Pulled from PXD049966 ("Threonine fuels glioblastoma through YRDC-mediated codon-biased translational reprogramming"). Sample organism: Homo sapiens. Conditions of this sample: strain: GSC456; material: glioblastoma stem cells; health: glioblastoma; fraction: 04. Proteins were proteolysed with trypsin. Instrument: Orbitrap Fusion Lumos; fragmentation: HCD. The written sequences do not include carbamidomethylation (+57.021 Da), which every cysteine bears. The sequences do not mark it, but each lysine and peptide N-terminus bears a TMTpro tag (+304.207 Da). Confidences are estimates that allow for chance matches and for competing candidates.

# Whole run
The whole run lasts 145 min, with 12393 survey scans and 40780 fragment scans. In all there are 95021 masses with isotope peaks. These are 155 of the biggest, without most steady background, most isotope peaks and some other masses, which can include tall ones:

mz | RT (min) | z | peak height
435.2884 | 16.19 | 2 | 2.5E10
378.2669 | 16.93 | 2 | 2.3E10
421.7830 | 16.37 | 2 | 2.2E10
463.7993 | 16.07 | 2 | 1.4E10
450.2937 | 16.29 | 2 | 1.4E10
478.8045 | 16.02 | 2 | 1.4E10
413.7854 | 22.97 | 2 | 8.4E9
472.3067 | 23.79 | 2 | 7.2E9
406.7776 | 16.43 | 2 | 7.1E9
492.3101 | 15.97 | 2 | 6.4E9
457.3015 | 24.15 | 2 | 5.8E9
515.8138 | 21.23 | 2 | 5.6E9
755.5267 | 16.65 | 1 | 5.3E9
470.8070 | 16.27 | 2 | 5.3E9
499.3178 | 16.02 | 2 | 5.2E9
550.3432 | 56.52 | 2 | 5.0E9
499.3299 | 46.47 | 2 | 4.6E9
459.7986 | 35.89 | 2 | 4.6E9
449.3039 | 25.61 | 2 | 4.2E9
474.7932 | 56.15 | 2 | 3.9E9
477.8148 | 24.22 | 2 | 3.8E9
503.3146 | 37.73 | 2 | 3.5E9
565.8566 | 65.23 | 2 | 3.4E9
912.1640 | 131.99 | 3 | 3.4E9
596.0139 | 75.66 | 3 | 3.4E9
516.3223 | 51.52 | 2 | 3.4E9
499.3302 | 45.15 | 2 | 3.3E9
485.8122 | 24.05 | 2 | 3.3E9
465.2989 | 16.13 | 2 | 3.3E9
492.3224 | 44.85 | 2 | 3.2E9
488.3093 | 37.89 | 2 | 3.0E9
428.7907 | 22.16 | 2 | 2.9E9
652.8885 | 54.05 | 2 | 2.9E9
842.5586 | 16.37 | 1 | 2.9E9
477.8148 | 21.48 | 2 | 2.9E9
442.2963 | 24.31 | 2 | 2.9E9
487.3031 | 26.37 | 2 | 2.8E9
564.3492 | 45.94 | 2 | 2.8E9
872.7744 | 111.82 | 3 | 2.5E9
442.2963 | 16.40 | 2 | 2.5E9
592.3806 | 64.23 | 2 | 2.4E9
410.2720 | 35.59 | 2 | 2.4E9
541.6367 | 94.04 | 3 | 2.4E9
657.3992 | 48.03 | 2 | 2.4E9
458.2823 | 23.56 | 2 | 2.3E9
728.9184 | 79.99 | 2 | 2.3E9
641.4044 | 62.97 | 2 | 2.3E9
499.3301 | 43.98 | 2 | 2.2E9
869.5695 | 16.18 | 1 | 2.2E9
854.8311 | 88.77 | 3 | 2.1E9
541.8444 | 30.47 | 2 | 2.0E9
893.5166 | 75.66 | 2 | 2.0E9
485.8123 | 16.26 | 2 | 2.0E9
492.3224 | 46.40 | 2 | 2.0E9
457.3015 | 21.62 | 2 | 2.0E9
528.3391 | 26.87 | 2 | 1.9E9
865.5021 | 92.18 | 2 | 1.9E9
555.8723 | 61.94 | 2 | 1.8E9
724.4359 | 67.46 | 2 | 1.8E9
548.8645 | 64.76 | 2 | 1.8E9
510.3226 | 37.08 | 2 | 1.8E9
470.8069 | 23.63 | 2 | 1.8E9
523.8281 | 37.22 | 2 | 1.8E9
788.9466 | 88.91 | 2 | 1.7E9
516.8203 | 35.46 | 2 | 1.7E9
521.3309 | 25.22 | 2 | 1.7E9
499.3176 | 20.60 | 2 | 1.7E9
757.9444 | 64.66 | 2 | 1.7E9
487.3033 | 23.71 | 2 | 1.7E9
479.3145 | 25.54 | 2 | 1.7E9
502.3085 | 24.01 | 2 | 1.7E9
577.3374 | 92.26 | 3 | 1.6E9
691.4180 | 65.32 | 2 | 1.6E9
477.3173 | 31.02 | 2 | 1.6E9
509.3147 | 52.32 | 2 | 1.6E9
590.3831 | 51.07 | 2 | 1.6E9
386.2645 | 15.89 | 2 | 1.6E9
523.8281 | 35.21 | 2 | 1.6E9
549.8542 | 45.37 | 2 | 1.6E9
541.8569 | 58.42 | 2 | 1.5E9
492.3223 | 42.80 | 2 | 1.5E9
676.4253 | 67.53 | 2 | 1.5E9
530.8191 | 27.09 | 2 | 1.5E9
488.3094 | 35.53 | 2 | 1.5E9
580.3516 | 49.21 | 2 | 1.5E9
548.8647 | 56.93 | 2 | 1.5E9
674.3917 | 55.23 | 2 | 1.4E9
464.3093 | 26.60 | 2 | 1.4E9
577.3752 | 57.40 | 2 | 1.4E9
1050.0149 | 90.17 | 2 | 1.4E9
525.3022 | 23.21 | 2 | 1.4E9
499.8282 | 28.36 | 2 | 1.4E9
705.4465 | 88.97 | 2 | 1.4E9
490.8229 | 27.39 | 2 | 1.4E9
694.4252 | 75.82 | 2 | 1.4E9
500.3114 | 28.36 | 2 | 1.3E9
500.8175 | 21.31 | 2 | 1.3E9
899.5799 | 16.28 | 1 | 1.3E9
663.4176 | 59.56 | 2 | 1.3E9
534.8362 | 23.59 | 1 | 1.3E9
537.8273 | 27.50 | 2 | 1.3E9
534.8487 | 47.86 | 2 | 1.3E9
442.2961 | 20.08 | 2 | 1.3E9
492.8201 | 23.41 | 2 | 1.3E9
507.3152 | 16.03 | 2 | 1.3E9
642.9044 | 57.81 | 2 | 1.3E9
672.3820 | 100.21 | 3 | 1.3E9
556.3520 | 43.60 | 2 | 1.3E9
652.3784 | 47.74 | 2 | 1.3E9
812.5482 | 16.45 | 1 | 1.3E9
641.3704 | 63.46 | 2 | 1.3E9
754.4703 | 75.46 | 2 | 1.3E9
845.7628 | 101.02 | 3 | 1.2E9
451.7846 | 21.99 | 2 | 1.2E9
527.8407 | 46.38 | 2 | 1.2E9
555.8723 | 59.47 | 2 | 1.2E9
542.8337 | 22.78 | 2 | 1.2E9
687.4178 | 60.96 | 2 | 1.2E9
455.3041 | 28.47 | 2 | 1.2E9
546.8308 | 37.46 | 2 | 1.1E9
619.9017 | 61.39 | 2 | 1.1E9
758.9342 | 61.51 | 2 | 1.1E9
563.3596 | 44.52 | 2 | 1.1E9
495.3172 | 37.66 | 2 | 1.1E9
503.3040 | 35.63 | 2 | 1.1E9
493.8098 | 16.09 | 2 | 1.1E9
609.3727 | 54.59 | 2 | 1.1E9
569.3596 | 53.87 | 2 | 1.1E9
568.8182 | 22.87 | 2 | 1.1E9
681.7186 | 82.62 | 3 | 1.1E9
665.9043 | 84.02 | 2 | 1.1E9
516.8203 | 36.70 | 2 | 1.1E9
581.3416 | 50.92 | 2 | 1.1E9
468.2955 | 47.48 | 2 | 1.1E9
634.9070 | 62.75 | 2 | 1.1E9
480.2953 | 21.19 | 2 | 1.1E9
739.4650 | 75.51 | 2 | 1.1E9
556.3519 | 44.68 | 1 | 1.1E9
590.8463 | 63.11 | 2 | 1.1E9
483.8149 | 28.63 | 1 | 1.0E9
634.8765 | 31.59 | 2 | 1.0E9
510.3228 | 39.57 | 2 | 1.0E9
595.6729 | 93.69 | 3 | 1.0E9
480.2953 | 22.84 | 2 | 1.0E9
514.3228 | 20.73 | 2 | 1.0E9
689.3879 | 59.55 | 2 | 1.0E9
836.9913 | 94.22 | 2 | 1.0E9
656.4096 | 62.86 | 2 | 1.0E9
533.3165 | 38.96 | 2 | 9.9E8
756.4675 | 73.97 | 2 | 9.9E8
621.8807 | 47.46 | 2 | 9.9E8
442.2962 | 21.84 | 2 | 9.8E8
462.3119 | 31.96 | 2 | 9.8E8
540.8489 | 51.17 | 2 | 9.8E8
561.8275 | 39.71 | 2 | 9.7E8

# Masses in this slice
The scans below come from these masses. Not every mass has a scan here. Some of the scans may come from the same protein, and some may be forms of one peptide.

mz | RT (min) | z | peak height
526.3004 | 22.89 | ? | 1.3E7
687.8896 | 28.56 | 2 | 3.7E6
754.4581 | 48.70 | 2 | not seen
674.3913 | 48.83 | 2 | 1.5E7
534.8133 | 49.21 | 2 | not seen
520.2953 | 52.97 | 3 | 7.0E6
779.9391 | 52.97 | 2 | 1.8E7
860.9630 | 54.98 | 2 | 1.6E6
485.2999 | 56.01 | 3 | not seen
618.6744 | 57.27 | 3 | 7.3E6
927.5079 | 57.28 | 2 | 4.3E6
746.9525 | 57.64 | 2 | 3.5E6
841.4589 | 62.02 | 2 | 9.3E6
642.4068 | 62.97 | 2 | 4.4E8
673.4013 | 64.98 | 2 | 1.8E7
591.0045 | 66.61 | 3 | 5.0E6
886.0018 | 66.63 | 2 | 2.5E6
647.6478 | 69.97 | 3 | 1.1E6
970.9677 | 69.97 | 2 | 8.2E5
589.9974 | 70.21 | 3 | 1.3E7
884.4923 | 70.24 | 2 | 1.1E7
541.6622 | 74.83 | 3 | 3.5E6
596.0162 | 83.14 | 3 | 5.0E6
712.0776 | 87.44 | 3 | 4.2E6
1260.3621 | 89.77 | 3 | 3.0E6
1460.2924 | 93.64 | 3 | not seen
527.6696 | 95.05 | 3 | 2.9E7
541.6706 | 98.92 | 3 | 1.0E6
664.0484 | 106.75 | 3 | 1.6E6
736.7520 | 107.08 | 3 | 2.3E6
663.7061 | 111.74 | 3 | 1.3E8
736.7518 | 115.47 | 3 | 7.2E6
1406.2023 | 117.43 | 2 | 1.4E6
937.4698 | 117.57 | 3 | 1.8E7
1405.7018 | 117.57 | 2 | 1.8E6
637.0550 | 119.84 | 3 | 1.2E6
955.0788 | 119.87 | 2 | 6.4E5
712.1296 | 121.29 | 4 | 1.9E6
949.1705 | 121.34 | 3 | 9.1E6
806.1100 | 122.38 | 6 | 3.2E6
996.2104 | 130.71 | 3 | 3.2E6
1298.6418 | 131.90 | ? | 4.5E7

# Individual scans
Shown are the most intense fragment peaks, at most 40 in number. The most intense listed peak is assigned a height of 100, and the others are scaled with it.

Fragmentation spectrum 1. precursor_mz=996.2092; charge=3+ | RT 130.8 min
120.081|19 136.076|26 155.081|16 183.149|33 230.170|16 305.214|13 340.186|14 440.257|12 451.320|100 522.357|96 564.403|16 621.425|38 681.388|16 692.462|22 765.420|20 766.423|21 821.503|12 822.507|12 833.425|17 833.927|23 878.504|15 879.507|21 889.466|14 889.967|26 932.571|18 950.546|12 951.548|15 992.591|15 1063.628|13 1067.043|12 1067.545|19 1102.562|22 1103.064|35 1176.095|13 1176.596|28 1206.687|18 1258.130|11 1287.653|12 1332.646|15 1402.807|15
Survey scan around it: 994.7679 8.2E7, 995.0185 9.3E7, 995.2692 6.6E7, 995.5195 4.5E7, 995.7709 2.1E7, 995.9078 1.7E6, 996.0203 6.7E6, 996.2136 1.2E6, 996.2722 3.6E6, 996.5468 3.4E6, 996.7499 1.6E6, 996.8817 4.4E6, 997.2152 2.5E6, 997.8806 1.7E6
First choice: TFQYQDSLPSLPVPSLEESLK
Confidence: 0.90
Alternatives: none close
Fragment ions: 451.320 -> y1; 136.076 -> imm(Y); 120.081 -> imm(F); 1206.687 -> y8; 681.388 -> b3; 564.403 -> y2; 1402.807 -> y10; 305.214 -> intact tag; 1287.653 -> b8; 950.546 -> y15^2

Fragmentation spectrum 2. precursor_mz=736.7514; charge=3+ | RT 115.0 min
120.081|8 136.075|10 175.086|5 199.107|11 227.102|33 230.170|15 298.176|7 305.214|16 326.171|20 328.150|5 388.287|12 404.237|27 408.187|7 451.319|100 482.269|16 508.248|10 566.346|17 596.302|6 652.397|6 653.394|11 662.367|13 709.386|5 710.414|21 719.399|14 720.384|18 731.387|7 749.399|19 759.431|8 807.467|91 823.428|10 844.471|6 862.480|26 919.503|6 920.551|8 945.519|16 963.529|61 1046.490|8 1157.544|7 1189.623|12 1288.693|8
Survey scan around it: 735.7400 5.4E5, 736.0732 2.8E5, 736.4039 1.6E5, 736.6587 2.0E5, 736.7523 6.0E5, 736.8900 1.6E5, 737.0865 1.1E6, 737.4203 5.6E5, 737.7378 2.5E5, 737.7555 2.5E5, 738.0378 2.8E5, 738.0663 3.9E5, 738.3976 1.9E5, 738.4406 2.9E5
First choice: ELDSITPEVLPGW(+15.99)K
Confidence: 0.90
Alternatives: none close
Fragment ions: 451.319 -> y1; 807.467 -> y4; 963.529 -> b6; 227.102 -> PE internal; 404.237 -> y4^2; 862.480 -> b5; 710.414 -> y3; 326.171 -> PEV internal; 749.399 -> b4; 945.519 -> b6-H2O; 305.214 -> intact tag; 662.367 -> b3; 1189.623 -> b8; 199.107 -> TP internal; 653.394 -> y2; 920.551 -> y5; 1288.693 -> b9; 731.387 -> b4-H2O; 844.471 -> b5-H2O; 328.150 -> TPE internal

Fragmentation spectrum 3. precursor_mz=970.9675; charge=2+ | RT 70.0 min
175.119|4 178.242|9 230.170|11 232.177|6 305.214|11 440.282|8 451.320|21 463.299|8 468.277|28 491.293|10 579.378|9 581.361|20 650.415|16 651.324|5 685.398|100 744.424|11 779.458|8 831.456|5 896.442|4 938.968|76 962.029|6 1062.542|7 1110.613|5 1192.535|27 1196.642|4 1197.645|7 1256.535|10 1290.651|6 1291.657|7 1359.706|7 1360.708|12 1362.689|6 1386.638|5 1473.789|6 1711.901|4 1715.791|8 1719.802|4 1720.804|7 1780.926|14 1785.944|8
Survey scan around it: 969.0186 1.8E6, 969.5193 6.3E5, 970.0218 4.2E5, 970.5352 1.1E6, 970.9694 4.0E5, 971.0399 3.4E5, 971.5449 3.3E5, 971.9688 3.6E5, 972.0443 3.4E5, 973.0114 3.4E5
First choice: WCQSM(+15.99)QDPSVNLR
Confidence: 0.90
Alternatives: none close
Fragment ions: 685.398 -> y6; 938.968 -> prec-CH4SO^2; 1192.535 -> b7-CH4SO; 305.214 -> intact tag; 491.293 -> b1; 1256.535 -> b7; 463.299 -> a1; 651.324 -> b2; 1386.638 -> y12-CH4SO; 175.119 -> y1

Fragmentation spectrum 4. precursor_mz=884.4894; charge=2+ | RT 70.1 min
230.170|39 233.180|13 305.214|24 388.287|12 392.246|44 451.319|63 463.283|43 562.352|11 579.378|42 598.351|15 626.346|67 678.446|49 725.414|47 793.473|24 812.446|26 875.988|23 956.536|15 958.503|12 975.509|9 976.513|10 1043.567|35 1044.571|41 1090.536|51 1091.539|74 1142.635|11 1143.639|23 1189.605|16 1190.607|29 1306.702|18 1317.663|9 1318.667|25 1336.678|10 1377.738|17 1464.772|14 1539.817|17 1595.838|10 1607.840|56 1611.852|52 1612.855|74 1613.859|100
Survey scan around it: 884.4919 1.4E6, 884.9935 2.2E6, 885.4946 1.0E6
First choice: SAYVSYDVQK
Confidence: 0.99
Alternatives: none close
Fragment ions: 626.346 -> b3; 451.319 -> y1; 1090.536 -> b7; 678.446 -> y3; 725.414 -> b4; 392.246 -> b1; 463.283 -> b2; 579.378 -> y2; 1044.571 -> y6 M+1; 1043.567 -> y6; 812.446 -> b5; 305.214 -> intact tag; 793.473 -> y4; 1189.605 -> b8; 956.536 -> y5; 598.351 -> a3; 562.352 -> y2-NH3; 1142.635 -> y7; 976.513 -> b6 M+1; 1317.663 -> b9; 975.509 -> b6

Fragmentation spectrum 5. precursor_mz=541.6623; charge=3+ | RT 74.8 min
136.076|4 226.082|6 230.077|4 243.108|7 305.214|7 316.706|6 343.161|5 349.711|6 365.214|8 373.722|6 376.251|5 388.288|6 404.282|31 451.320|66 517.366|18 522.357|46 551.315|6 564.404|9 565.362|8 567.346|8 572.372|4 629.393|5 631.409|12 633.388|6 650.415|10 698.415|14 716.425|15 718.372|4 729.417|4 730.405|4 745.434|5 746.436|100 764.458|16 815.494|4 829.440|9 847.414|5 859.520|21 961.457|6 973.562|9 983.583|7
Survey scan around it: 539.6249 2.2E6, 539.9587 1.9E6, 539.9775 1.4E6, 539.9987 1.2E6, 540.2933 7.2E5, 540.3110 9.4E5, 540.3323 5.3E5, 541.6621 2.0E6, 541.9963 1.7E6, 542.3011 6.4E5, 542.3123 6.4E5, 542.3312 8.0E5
First choice: VLNDINQAK
Confidence: 0.99
Alternatives: none close
Fragment ions: 746.436 -> b4; 451.320 -> y1; 522.357 -> y2; 404.282 -> b1; 859.520 -> b5; 517.366 -> b2; 764.458 -> y4; 631.409 -> b3; 650.415 -> y3; 973.562 -> b6; 305.214 -> intact tag; 243.108 -> NQ internal; 633.388 -> y3-NH3; 343.161 -> LND internal; 230.077 -> ND internal; 729.417 -> b4-NH3

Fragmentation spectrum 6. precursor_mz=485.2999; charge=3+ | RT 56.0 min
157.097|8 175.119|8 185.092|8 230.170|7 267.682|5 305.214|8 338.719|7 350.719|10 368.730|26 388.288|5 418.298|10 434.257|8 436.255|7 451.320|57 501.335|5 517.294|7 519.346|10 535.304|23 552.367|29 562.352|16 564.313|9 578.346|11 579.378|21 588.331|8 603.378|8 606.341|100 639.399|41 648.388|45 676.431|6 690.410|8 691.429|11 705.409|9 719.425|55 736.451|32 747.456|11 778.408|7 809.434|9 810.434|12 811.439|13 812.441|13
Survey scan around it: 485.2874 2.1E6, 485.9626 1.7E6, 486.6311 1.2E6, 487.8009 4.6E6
First choice: ITEVQQK
Confidence: 0.99
Alternatives: none close
Fragment ions: 451.320 -> y1; 648.388 -> b3; 579.378 -> y2; 562.352 -> y2-NH3; 747.456 -> b4; 519.346 -> b2; 418.298 -> b1; 305.214 -> intact tag; 690.410 -> y3-NH3; 501.335 -> b2-H2O

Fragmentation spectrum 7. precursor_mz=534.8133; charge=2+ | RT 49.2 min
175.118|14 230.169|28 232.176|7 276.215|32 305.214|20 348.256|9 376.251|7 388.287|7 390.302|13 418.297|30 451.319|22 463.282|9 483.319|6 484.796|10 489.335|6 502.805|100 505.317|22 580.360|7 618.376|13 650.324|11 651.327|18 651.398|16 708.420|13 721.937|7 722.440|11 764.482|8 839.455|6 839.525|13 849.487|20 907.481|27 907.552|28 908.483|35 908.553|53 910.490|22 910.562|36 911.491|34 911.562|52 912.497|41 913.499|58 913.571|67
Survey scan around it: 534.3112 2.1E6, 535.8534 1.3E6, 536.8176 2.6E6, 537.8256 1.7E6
First choice: no peptide assigned

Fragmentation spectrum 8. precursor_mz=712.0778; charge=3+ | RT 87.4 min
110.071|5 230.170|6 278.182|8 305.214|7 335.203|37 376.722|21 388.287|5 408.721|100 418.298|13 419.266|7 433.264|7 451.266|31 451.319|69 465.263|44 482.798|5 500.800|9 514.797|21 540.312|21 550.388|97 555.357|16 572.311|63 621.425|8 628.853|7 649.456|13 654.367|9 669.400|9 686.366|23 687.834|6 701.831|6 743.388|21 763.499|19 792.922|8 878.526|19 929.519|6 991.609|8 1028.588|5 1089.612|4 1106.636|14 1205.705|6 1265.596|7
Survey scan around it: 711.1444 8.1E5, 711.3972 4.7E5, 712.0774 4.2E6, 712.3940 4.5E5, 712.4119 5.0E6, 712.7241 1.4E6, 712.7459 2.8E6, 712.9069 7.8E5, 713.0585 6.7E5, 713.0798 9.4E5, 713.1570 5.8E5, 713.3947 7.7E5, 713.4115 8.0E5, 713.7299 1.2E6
First choice: LHNM(+15.99)IVDLDNVVK
Confidence: 0.99
Alternatives: none close
Fragment ions: 408.721 -> b4^2; 550.388 -> y2; 451.319 -> y1; 572.311 -> b7^2; 465.263 -> b5^2; 335.203 -> b3^2; 686.366 -> b9^2; 743.388 -> b10^2; 514.797 -> b6^2; 763.499 -> y4; 878.526 -> y5; 555.357 -> b2; 1106.636 -> y7; 649.456 -> y3; 418.298 -> b1; 669.400 -> b3; 278.182 -> b2^2; 792.922 -> b11^2; 991.609 -> y6; 305.214 -> intact tag; 628.853 -> b8^2; 1205.705 -> y8; 929.519 -> b5; 1028.588 -> b6; 110.071 -> imm(H); 1089.612 -> y7-NH3

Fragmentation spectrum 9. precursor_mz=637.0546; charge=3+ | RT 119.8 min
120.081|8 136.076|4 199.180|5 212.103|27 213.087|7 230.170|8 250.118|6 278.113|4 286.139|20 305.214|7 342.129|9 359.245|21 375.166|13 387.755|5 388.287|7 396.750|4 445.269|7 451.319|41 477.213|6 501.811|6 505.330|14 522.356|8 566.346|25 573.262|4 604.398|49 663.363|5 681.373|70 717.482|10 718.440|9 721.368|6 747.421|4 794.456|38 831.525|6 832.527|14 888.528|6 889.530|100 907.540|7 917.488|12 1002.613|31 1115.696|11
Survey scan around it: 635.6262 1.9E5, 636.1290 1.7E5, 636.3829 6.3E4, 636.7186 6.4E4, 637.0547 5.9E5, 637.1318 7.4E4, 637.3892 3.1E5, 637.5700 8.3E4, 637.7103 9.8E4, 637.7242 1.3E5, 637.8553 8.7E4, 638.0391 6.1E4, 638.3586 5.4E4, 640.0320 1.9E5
First choice: TVVLGDLLIDDK
Confidence: 0.99
Alternatives: none close
Fragment ions: 889.530 -> b6; 681.373 -> y3; 604.398 -> b3; 451.319 -> y1; 794.456 -> y4; 1002.613 -> b7; 566.346 -> y2; 286.139 -> LGD internal; 505.330 -> b2; 1115.696 -> b8; 717.482 -> b4; 445.269 -> y5-H2O^2; 907.540 -> y5; 305.214 -> intact tag; 501.811 -> y6-H2O^2; 663.363 -> y3-H2O

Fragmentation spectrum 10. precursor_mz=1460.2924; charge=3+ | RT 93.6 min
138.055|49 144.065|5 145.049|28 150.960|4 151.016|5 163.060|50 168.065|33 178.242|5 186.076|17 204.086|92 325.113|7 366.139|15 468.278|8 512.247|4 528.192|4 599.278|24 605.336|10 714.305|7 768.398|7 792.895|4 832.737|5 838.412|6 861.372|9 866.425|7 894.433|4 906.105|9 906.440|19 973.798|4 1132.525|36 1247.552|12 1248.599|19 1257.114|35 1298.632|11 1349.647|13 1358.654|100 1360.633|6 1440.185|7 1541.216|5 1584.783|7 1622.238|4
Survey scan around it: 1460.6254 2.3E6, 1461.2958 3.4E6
First choice: YHYN(+1864.63)GTLLDGTLFDSSYSR at M+1
Confidence: 0.90
Alternatives: none close
Fragment ions: 1358.654 -> Y1^2; 204.086 -> HexNAc; 138.055 -> HexNAc fragment; 1132.525 -> y10; 1257.114 -> Y0^2; 168.065 -> HexNAc-2H2O; 599.278 -> y5; 906.440 -> Y1^3 M+1; 186.076 -> HexNAc-H2O; 366.139 -> HexHexNAc; 1247.552 -> y11; 605.336 -> b2; 906.105 -> Y1^3; 861.372 -> y7; 468.278 -> b1; 768.398 -> b3; 714.305 -> y6; 1360.633 -> y12; 838.412 -> Y0^3; 1541.216 -> Y3^2; 144.065 -> HexNAc fragment; 528.192 -> Hex2HexNAc; 973.798 -> Y2^3; 1622.238 -> Y4^2; 512.247 -> y4

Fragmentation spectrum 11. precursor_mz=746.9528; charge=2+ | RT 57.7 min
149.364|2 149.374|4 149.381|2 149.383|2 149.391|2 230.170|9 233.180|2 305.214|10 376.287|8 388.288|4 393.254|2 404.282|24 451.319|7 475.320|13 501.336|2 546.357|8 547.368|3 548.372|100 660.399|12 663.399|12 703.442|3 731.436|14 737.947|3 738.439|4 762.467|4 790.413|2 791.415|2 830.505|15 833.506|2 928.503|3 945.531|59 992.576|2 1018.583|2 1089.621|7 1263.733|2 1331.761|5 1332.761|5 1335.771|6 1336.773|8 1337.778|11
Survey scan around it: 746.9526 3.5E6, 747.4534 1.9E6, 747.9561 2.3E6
First choice: VAANAVDPK
Confidence: 0.99
Alternatives: none close
Fragment ions: 548.372 -> y2; 945.531 -> b7; 404.282 -> b1; 830.505 -> b6; 731.436 -> b5; 475.320 -> b2; 663.399 -> y3; 660.399 -> b4; 305.214 -> intact tag; 546.357 -> b3; 376.287 -> a1; 451.319 -> y1; 1089.621 -> y8; 738.439 -> prec-NH3^2; 762.467 -> y4; 928.503 -> b7-NH3; 703.442 -> a5; 737.947 -> prec-H2O^2; 1018.583 -> y7; 833.506 -> y5

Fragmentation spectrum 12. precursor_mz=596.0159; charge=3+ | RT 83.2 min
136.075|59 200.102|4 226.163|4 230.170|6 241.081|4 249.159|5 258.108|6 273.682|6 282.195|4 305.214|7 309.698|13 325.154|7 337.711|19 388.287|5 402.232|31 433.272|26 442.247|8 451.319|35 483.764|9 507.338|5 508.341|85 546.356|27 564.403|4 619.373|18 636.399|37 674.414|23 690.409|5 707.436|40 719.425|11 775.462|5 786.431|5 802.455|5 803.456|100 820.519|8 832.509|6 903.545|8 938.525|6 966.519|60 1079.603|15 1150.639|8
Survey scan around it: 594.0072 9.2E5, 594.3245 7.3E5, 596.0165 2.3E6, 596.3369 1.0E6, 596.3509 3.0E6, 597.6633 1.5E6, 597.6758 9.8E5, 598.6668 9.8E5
First choice: QLQEYLAQGK
Confidence: 0.99
Alternatives: none close
Fragment ions: 803.456 -> b4; 508.341 -> y2; 966.519 -> b5; 136.075 -> imm(Y); 707.436 -> y4; 636.399 -> y3; 451.319 -> y1; 546.356 -> b2; 433.272 -> b1; 674.414 -> b3; 619.373 -> y3-NH3; 1079.603 -> b6; 820.519 -> y5; 1150.639 -> b7; 305.214 -> intact tag; 938.525 -> a5; 258.108 -> QE internal; 690.409 -> y4-NH3; 786.431 -> b4-NH3; 775.462 -> a4; 200.102 -> AQ internal; 226.163 -> y1^2

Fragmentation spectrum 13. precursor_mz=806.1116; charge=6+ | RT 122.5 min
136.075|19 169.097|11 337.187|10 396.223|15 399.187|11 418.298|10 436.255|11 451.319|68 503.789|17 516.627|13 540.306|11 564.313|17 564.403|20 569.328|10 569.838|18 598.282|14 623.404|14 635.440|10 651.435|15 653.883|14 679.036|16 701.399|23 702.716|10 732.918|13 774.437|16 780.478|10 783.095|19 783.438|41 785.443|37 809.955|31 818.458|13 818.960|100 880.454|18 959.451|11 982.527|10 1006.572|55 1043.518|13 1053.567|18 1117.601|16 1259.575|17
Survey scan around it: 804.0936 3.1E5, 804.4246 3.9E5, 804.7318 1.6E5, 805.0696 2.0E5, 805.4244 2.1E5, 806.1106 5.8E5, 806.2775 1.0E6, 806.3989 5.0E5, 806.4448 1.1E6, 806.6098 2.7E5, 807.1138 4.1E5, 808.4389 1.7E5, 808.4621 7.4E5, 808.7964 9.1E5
First choice: QKGDTPASATAPTEAAQIISAAGDTLSVPAPAVQPEESLK at M+1
Confidence: 0.90
Alternatives: none close
Fragment ions: 818.960 -> b11^2; 451.319 -> y1; 1006.572 -> y6; 783.438 -> b10^2; 785.443 -> y12^2; 809.955 -> b11-H2O^2; 701.399 -> y10^2; 564.403 -> y2; 1053.567 -> b16^2; 569.838 -> b5^2; 564.313 -> PAPAVQ internal; 503.789 -> y6^2; 1117.601 -> b17^2; 774.437 -> b10-H2O^2; 651.435 -> y3; 396.223 -> PAVQ internal; 598.282 -> PTEAAQ internal; 653.883 -> b7^2; 732.918 -> b9^2; 436.255 -> PAPAV internal; 169.097 -> PA internal; 399.187 -> APTE internal; 337.187 -> PAPA internal; 982.527 -> b14^2; 780.478 -> y4

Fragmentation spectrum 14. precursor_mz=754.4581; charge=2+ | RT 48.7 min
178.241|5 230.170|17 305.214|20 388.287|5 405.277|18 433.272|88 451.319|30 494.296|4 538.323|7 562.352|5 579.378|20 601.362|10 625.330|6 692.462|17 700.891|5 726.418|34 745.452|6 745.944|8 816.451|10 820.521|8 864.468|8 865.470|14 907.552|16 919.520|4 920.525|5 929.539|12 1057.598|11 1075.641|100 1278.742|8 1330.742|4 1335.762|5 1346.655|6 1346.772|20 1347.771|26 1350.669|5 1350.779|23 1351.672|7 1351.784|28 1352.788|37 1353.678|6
First choice: QPASQLQK
Confidence: 0.99
Alternatives: none close
Fragment ions: 1075.641 -> y7; 433.272 -> b1; 451.319 -> y1; 579.378 -> y2; 305.214 -> intact tag; 405.277 -> a1; 692.462 -> y3; 907.552 -> y5; 929.539 -> b6; 1057.598 -> b7; 816.451 -> b5; 601.362 -> b3; 745.944 -> prec-NH3^2; 820.521 -> y4; 538.323 -> y7^2; 745.452 -> prec-H2O^2; 625.330 -> PASQLQ internal; 562.352 -> y2-NH3

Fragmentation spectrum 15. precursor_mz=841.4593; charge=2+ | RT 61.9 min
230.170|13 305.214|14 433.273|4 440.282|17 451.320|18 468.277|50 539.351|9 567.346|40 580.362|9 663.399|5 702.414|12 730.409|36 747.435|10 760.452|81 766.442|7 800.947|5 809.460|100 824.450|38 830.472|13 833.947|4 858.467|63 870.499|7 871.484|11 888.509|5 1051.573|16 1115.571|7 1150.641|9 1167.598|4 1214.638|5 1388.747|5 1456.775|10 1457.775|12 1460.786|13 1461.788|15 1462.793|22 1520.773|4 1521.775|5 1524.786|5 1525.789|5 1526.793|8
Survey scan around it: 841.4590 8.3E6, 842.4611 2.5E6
First choice: YVYQPM(+15.99)EK
Confidence: 0.99
Alternatives: none close
Fragment ions: 809.460 -> prec-CH4SO^2; 760.452 -> y4-CH4SO; 858.467 -> b4; 468.277 -> b1; 567.346 -> b2; 824.450 -> y4; 730.409 -> b3; 451.320 -> y1; 440.282 -> a1; 1051.573 -> y6-CH4SO; 305.214 -> intact tag; 830.472 -> a4; 702.414 -> a3; 1150.641 -> y7-CH4SO; 580.362 -> y2; 539.351 -> a2; 1115.571 -> y6; 888.509 -> y5-CH4SO; 1214.638 -> y7; 663.399 -> y3-CH4SO; 1167.598 -> b7-CH4SO

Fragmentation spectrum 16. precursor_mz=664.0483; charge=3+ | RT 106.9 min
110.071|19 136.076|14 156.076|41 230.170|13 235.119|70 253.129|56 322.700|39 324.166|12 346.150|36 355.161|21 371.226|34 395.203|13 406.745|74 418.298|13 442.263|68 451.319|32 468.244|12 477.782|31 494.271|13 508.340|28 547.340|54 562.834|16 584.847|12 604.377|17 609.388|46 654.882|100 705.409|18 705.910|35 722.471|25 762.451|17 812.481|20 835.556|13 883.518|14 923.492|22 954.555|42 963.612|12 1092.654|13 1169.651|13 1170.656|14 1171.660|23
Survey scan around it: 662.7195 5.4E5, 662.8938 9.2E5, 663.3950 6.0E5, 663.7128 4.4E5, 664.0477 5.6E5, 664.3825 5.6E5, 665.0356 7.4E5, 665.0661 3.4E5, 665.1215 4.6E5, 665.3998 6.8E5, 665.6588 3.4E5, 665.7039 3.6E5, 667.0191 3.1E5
First choice: ELPPAAAIGATSLVAAPH
Confidence: 0.98
Alternatives: none close
Fragment ions: 235.119 -> y2-H2O; 253.129 -> y2; 547.340 -> b2; 954.555 -> b7; 156.076 -> y1; 371.226 -> SLVA internal; 923.492 -> y10; 812.481 -> b5; 110.071 -> imm(H); 883.518 -> b6; 395.203 -> y4; 494.271 -> y5; 324.166 -> y3

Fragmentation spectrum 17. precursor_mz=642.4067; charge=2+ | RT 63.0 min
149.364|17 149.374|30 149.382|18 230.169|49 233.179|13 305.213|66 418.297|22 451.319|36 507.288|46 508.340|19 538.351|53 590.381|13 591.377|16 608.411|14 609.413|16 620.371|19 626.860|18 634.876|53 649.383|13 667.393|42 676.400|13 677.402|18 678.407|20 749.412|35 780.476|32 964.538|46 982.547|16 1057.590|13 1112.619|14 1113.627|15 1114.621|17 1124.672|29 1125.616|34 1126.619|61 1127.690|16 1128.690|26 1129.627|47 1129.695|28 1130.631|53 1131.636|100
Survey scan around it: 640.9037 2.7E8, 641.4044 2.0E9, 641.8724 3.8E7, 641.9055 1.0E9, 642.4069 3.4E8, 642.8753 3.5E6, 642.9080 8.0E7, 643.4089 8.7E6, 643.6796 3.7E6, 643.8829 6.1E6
First choice: no reliable match

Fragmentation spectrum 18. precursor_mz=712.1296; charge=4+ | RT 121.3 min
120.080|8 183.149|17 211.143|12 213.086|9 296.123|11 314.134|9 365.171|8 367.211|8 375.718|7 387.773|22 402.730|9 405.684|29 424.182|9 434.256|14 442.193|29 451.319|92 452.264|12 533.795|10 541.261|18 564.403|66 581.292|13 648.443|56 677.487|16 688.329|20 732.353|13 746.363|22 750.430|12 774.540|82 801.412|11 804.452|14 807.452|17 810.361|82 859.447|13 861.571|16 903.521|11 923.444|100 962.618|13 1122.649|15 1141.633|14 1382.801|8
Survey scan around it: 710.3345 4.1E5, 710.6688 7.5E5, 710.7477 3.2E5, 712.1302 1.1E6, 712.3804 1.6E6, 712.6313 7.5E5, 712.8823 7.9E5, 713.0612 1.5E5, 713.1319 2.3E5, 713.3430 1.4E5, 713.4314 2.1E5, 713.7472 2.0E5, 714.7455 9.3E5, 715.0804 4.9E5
First choice: EM(+15.99)NDLPDTQVFICTSPLLK
Confidence: 0.99
Alternatives: none close
Fragment ions: 923.444 -> b5; 451.319 -> y1; 774.540 -> y4; 810.361 -> b4; 564.403 -> y2; 442.193 -> PDTQ internal; 387.773 -> y4^2; 746.363 -> b4-CH4SO; 688.329 -> PDTQVF internal; 541.261 -> PDTQV internal; 183.149 -> LP-CO internal; 861.571 -> y5; 677.487 -> y3; 1122.649 -> y7; 434.256 -> b1; 581.292 -> b2; 859.447 -> b5-CH4SO; 962.618 -> y6; 211.143 -> LP internal; 296.123 -> PDT-H2O internal; 213.086 -> PD internal; 314.134 -> PDT internal; 1382.801 -> y9; 120.080 -> imm(F)

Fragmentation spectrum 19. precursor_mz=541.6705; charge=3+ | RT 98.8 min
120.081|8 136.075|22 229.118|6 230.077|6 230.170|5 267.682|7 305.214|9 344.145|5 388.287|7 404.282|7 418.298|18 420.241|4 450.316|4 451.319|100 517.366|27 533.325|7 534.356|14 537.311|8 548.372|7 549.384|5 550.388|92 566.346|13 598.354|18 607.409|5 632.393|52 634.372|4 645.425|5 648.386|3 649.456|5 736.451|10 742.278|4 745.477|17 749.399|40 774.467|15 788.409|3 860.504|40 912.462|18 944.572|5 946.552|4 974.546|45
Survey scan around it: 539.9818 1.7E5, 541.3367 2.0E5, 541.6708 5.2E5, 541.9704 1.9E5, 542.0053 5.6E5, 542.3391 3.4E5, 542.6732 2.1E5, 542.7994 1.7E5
Relative to scan 8, this peptide measures about 511.22 Da lighter. Shared peaks include scan 8's b1, y1, y2 and y3. Moved by the same mass: scan 8's b6 to 517.366 (b2 here).
First choice: IVDLDNVVK
Confidence: 0.99
Alternatives: none close
Fragment ions: 451.319 -> y1; 550.388 -> y2; 632.393 -> b3; 974.546 -> b6; 860.504 -> b5; 517.366 -> b2; 418.298 -> b1; 745.477 -> b4; 305.214 -> intact tag; 229.118 -> DL internal; 230.077 -> DN internal; 649.456 -> y3; 344.145 -> DLD internal; 946.552 -> a6

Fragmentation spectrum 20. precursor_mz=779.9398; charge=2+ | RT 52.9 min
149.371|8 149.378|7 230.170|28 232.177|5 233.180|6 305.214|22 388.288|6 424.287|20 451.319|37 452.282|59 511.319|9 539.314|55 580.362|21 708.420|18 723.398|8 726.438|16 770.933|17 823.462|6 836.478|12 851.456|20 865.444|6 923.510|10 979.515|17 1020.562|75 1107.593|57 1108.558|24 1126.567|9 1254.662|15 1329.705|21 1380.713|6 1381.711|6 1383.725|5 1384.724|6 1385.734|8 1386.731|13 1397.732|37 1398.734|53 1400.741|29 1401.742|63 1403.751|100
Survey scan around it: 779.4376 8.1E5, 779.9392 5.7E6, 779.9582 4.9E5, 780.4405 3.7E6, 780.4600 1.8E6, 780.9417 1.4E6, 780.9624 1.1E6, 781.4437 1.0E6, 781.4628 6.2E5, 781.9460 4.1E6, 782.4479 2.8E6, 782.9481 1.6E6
First choice: FSPSQQEK
Confidence: 0.99
Alternatives: none close
Fragment ions: 1020.562 -> y6; 452.282 -> b1; 1107.593 -> y7; 539.314 -> b2; 451.319 -> y1; 1108.558 -> b7; 305.214 -> intact tag; 580.362 -> y2; 424.287 -> a1; 851.456 -> b5; 708.420 -> y3; 979.515 -> b6; 770.933 -> prec-H2O^2; 836.478 -> y4; 923.510 -> y5; 511.319 -> a2; 723.398 -> b4; 823.462 -> a5

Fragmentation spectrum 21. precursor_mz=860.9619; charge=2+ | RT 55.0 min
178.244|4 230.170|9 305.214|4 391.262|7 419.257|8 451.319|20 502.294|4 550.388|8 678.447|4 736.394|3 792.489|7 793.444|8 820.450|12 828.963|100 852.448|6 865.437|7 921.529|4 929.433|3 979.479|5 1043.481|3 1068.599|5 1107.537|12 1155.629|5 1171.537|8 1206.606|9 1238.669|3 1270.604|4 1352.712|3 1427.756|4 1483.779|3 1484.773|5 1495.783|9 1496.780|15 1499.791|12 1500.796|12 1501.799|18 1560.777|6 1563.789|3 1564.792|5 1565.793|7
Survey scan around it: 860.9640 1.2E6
First choice: NM(+15.99)SFENQVK
Confidence: 0.99
Alternatives: none close
Fragment ions: 828.963 -> prec-CH4SO^2; 451.319 -> y1; 1107.537 -> b7-CH4SO; 1206.606 -> b8-CH4SO; 1171.537 -> b7; 419.257 -> b1; 550.388 -> y2; 391.262 -> a1; 865.437 -> b5-CH4SO; 792.489 -> y4; 852.448 -> prec-NH3^2; 1155.629 -> y7; 979.479 -> b6-CH4SO; 1068.599 -> y6; 305.214 -> intact tag; 678.447 -> y3; 921.529 -> y5; 1270.604 -> b8; 502.294 -> b2-CH4SO; 736.394 -> b4-CH4SO; 929.433 -> b5; 1043.481 -> b6; 1238.669 -> y8-CH4SO

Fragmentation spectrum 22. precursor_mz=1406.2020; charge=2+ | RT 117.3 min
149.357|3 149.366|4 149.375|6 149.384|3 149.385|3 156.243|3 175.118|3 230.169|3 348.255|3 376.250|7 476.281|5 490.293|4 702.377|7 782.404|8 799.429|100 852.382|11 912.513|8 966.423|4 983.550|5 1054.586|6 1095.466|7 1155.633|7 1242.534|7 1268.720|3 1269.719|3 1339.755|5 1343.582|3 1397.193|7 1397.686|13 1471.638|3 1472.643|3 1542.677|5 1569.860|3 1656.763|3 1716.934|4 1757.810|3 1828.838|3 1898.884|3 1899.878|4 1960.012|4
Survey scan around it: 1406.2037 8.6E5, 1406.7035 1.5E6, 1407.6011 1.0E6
First choice: ANCSDNEFTQALTAAIPPESLTR at M+1
Confidence: 0.98
Alternatives: none close
Fragment ions: 799.429 -> y7; 1397.686 -> prec-NH3^2 M+1; 852.382 -> b5; 912.513 -> y8; 782.404 -> y7-NH3; 376.250 -> b1; 1095.466 -> b7; 1242.534 -> b8; 1397.193 -> prec-NH3^2; 1155.633 -> y11; 702.377 -> y6; 1054.586 -> y10; 1339.755 -> y13; 983.550 -> y9; 476.281 -> y4; 1542.677 -> b11; 1899.878 -> b15 M+1; 490.293 -> b2; 966.423 -> b6; 1472.643 -> b10 M+1; 1898.884 -> b15; 1343.582 -> b9; 1471.638 -> b10; 1269.719 -> y12 M+1; 348.255 -> a1; 175.118 -> y1; 1268.720 -> y12

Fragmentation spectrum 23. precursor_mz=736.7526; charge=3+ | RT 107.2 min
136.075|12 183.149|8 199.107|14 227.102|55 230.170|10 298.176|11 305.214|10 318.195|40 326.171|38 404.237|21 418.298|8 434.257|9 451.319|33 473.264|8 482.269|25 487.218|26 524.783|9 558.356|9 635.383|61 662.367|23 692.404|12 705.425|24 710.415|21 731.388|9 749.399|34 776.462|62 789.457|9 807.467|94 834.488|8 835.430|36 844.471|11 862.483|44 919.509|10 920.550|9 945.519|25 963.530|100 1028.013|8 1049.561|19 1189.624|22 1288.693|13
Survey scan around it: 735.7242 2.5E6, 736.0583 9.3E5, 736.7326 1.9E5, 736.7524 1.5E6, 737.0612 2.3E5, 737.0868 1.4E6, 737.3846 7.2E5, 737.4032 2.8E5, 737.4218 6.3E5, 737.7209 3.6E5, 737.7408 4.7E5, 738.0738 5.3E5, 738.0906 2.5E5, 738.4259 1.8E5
Same precursor as scan 2, but 8 min earlier. Recurring here: scan 2's b6, b8, b9, y1, y3, y4, y4^2 and y5.
First choice: ELDSITPEVLPGW(+15.99)K
Confidence: 0.75
Alternatives: none close
Fragment ions: 963.530 -> b6; 807.467 -> y4; 635.383 -> y2-H2O; 227.102 -> PE internal; 862.483 -> b5; 326.171 -> PEV internal; 749.399 -> b4; 451.319 -> y1; 945.519 -> b6-H2O; 662.367 -> b3; 1189.624 -> b8; 710.415 -> y3; 404.237 -> y4^2; 199.107 -> TP internal; 1288.693 -> b9; 692.404 -> y3-H2O; 844.471 -> b5-H2O; 305.214 -> intact tag; 731.388 -> b4-H2O; 920.550 -> y5; 789.457 -> y4-H2O; 434.257 -> b1; 834.488 -> a5

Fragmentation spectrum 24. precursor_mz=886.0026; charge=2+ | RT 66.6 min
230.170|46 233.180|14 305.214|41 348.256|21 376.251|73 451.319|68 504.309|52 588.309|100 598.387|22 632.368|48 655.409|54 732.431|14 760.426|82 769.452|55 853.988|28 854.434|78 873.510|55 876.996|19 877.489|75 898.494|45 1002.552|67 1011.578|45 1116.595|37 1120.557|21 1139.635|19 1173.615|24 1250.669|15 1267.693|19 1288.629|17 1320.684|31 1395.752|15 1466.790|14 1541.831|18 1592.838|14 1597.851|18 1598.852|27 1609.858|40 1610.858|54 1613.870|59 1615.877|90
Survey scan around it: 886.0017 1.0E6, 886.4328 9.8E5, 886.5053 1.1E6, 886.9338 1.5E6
First choice: AQQQLENGFK
Confidence: 0.99
Alternatives: none close
Fragment ions: 760.426 -> b4; 877.489 -> prec-NH3^2; 376.251 -> b1; 451.319 -> y1; 1002.552 -> b6; 769.452 -> y4; 873.510 -> b5; 655.409 -> y3; 504.309 -> b2; 632.368 -> b3; 898.494 -> y5; 1011.578 -> y6; 305.214 -> intact tag; 1116.595 -> b7; 1320.684 -> b9; 1173.615 -> b8; 598.387 -> y2; 348.256 -> a1; 1267.693 -> y8; 1139.635 -> y7; 876.996 -> prec-H2O^2; 1250.669 -> y8-NH3; 1395.752 -> y9; 732.431 -> a4

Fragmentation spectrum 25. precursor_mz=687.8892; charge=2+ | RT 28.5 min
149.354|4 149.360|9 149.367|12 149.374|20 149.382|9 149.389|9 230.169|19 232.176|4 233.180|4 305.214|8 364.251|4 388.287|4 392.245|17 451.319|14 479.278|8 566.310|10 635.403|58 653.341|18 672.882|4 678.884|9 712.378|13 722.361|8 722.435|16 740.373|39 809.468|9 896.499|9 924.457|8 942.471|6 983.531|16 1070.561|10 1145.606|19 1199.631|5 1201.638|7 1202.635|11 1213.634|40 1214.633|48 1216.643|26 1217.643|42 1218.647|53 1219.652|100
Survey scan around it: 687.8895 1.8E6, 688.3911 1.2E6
First choice: SSSSSPSK
Confidence: 0.99
Alternatives: none close
Fragment ions: 635.403 -> y3; 740.373 -> b5; 653.341 -> b4; 392.245 -> b1; 983.531 -> y7; 722.435 -> y4; 451.319 -> y1; 712.378 -> a5; 566.310 -> b3; 678.884 -> prec-H2O^2; 896.499 -> y6; 809.468 -> y5; 924.457 -> b7; 722.361 -> b5-H2O; 305.214 -> intact tag; 479.278 -> b2; 364.251 -> a1

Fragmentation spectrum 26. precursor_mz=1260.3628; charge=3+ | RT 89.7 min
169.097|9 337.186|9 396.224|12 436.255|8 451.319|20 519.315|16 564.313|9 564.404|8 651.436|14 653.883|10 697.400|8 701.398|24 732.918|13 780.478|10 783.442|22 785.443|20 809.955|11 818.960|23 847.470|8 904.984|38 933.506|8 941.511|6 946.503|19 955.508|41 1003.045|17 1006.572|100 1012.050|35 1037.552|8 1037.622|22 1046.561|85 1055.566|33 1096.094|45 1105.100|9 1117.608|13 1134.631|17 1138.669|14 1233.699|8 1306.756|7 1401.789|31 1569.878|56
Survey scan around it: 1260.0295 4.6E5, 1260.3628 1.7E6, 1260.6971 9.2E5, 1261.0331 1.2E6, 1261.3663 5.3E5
First choice: QKGDTPASATAGDTLSVPAPAVQPEESLK at M+1
Confidence: 0.99
Alternatives: none close
Fragment ions: 1006.572 -> y6; 1046.561 -> b16-H2O^2; 1569.878 -> y12; 1096.094 -> b17-H2O^2; 955.508 -> b14^2; 904.984 -> b13^2; 1012.050 -> b15^2; 1055.566 -> b16^2; 1401.789 -> y10; 701.398 -> y10^2; 818.960 -> b11^2; 1037.622 -> b4; 783.442 -> b10^2; 785.443 -> y12^2; 451.319 -> y1; 946.503 -> b14-H2O^2; 1003.045 -> b15-H2O^2; 1134.631 -> y7; 519.315 -> b4^2; 651.436 -> y3; 1138.669 -> b5; 1117.608 -> y7-NH3; 732.918 -> b9^2; 396.224 -> PAVQ internal; 809.955 -> b11-H2O^2; 653.883 -> b7^2; 780.478 -> y4; 564.313 -> PAPAVQ internal; 1105.100 -> b17^2; 337.186 -> PAPA internal; 169.097 -> PA internal; 564.404 -> y2; 436.255 -> PAPAV internal; 1233.699 -> y8; 847.470 -> b12^2; 697.400 -> b8^2; 1306.756 -> b7

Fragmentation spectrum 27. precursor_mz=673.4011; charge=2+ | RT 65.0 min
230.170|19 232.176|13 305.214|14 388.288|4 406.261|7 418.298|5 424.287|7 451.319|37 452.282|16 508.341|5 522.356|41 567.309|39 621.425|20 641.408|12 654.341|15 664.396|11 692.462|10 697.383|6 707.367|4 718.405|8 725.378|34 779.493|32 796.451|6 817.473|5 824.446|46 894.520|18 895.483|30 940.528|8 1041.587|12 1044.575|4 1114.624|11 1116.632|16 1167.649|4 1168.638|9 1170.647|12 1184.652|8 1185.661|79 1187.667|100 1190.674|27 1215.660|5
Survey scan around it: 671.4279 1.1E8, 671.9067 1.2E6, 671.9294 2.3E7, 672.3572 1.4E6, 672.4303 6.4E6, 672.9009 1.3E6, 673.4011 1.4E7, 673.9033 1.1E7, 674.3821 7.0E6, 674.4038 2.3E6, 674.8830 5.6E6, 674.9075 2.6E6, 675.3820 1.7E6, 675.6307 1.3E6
First choice: FDSAVAK
Confidence: 0.99
Alternatives: none close
Fragment ions: 824.446 -> b5; 522.356 -> y2; 567.309 -> b2; 451.319 -> y1; 725.378 -> b4; 779.493 -> y5; 895.483 -> b6; 621.425 -> y3; 894.520 -> y6; 452.282 -> b1; 654.341 -> b3; 305.214 -> intact tag; 664.396 -> prec-H2O^2; 692.462 -> y4; 424.287 -> a1; 697.383 -> a4; 796.451 -> a5; 707.367 -> b4-H2O

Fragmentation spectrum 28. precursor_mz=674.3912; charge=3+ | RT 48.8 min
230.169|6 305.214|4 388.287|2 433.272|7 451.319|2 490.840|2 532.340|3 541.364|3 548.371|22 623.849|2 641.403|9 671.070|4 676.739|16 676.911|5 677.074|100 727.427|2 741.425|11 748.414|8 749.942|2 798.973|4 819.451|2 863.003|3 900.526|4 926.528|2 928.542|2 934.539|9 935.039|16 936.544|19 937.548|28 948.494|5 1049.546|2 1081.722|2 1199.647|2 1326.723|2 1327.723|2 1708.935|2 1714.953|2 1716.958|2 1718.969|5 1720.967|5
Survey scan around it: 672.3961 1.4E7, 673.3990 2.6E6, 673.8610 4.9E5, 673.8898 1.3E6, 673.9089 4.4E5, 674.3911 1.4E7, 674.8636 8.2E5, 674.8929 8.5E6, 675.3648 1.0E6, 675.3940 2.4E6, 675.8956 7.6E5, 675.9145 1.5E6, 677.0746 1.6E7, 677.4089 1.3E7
First choice: unassigned

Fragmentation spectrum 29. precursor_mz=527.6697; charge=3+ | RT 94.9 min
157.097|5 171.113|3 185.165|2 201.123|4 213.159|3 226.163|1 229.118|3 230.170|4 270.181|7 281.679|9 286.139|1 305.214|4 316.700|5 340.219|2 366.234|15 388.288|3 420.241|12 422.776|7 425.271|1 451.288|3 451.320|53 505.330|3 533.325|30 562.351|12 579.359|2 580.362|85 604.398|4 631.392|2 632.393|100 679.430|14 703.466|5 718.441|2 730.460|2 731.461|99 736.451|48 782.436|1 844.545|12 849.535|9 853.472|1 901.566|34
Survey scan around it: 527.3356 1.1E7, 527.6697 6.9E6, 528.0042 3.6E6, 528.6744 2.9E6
First choice: unassigned

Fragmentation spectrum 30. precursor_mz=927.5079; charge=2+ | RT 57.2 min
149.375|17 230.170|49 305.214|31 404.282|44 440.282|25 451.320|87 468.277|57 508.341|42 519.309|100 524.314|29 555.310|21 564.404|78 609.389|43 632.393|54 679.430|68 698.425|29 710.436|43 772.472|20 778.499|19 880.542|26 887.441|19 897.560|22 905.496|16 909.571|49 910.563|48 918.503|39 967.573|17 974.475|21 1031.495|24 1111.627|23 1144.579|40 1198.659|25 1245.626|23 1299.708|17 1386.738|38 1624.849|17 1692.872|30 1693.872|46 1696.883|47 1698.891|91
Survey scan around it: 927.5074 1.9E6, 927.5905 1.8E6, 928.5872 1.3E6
First choice: YSTSGSSGLTTGK
Confidence: 0.99
Alternatives: none close
Fragment ions: 451.320 -> y1; 468.277 -> b1; 710.436 -> y4; 609.389 -> y3; 508.341 -> y2; 1144.579 -> b9; 918.503 -> prec-H2O^2; 1386.738 -> y12; 305.214 -> intact tag; 880.542 -> y6; 1198.659 -> y10; 440.282 -> a1; 1031.495 -> b8; 1245.626 -> b10; 1111.627 -> y9; 555.310 -> b2; 974.475 -> b7; 887.441 -> b6; 1299.708 -> y11; 967.573 -> y7

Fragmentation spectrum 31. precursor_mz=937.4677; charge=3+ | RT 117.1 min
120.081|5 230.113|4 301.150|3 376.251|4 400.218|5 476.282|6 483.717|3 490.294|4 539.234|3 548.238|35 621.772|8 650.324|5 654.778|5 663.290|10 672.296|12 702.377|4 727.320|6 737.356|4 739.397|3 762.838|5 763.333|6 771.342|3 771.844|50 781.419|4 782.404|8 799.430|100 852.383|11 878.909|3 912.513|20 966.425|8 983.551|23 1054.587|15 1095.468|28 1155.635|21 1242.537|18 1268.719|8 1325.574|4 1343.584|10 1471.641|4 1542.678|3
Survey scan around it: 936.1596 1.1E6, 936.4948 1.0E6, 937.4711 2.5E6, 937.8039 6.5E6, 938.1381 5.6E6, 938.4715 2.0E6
First choice: ANCSDNEFTQALTAAIPPESLTR
Confidence: 0.99
Alternatives: none close
Fragment ions: 799.430 -> y7; 1095.468 -> b7; 983.551 -> y9; 1155.635 -> y11; 912.513 -> y8; 1242.537 -> b8; 1054.587 -> y10; 852.383 -> b5; 1343.584 -> b9; 782.404 -> y7-NH3; 966.425 -> b6; 1268.719 -> y12; 476.282 -> y4; 400.218 -> y7^2; 120.081 -> imm(F); 650.324 -> b3; 702.377 -> y6; 1325.574 -> b9-H2O; 230.113 -> TQ internal; 737.356 -> b4; 1471.641 -> b10; 490.294 -> b2; 376.251 -> b1; 781.419 -> y7-H2O; 301.150 -> TQA internal; 1542.678 -> b11

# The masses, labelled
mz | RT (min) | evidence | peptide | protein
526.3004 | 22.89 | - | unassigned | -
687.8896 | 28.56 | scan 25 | SSSSSPSK | GAPVD1 (or a close relative)
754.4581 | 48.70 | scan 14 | QPASQLQK | IMMT
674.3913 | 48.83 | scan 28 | unassigned | -
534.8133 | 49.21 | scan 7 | unassigned | -
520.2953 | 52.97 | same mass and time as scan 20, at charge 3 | FSPSQQEK | GAPVD1
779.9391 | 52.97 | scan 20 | FSPSQQEK | GAPVD1
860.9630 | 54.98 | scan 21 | NM(+15.99)SFENQVK | IFT74
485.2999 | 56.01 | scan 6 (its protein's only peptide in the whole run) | ITEVQQK | EXOSC2 (rests on one peptide)
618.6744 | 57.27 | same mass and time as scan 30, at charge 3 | YSTSGSSGLTTGK | IMMT
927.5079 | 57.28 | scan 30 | YSTSGSSGLTTGK | IMMT
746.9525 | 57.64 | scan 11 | VAANAVDPK | TRIP10
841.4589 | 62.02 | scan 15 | YVYQPM(+15.99)EK | ARCN1
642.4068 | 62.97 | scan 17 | unassigned | -
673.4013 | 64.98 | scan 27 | FDSAVAK | IMMT
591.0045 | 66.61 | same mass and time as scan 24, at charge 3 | AQQQLENGFK | TRIP10
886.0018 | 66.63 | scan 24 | AQQQLENGFK | TRIP10
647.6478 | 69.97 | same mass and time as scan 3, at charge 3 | WCQSM(+15.99)QDPSVNLR | CROT
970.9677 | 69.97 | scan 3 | WCQSM(+15.99)QDPSVNLR | CROT
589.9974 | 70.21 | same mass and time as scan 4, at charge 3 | SAYVSYDVQK | TMEM106B
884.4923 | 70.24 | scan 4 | SAYVSYDVQK | TMEM106B
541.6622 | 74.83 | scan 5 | VLNDINQAK | CROT
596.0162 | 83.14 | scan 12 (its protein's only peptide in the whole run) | QLQEYLAQGK | SFT2D3 (rests on one peptide)
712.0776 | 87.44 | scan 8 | LHNM(+15.99)IVDLDNVVK | IMMT
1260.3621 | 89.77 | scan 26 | QKGDTPASATAGDTLSVPAPAVQPEESLK at M+1 | a variant or close relative of IMMT
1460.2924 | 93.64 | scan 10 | YHYN(+1864.63)GTLLDGTLFDSSYSR at M+1 | FKBP9
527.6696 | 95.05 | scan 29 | unassigned | -
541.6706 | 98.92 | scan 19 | IVDLDNVVK | IMMT
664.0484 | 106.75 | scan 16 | ELPPAAAIGATSLVAAPH | GAPVD1
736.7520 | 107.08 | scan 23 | ELDSITPEVLPGW(+15.99)K (uncertain) | IMMT, if the peptide is right
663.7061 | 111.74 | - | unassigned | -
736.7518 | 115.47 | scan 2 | ELDSITPEVLPGW(+15.99)K | IMMT
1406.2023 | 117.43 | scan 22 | ANCSDNEFTQALTAAIPPESLTR at M+1 | IMMT
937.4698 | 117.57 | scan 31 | ANCSDNEFTQALTAAIPPESLTR | IMMT
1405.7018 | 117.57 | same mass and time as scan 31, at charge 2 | ANCSDNEFTQALTAAIPPESLTR | IMMT
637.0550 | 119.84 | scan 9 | TVVLGDLLIDDK | NT5C
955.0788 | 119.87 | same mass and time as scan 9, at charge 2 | TVVLGDLLIDDK | NT5C
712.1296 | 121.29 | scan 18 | EM(+15.99)NDLPDTQVFICTSPLLK | NT5C
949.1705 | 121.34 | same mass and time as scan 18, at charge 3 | EM(+15.99)NDLPDTQVFICTSPLLK | NT5C
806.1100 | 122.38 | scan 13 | QKGDTPASATAPTEAAQIISAAGDTLSVPAPAVQPEESLK at M+1 | IMMT
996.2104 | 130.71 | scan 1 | TFQYQDSLPSLPVPSLEESLK | CROT
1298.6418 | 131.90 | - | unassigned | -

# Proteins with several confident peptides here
- Scans 1, 3 and 5: 3 peptides of Peroxisomal carnitine O-octanoyltransferase (CROT, Q9UKG9). These scans cover residues 13-33, 376-384 and 465-477 of its 612 residues.
- Scans 2, 8, 13, 14, 19, 22, 26, 27, 30 and 31: 9 peptides of MICOS complex subunit MIC60 (IMMT, Q16891) or of its close relatives. Scan 23 may belong here too.
- Scans 9 and 18: 2 peptides of 5'(3')-deoxyribonucleotidase, cytosolic type (NT5C, Q8TCD5). These scans cover residues 86-104 and 135-146 of its 201 residues.
- Scans 11 and 24: 2 peptides of Cdc42-interacting protein 4 (TRIP10, Q15642). These scans cover residues 123-132 and 254-262 of its 601 residues.
- Scans 16, 20 and 25: 3 peptides of GTPase-activating protein and VPS9 domain-containing protein 1 (GAPVD1, Q14C86). These scans cover residues 226-233 and 928-953 of its 1478 residues. 1 of the peptides could also come from a close relative.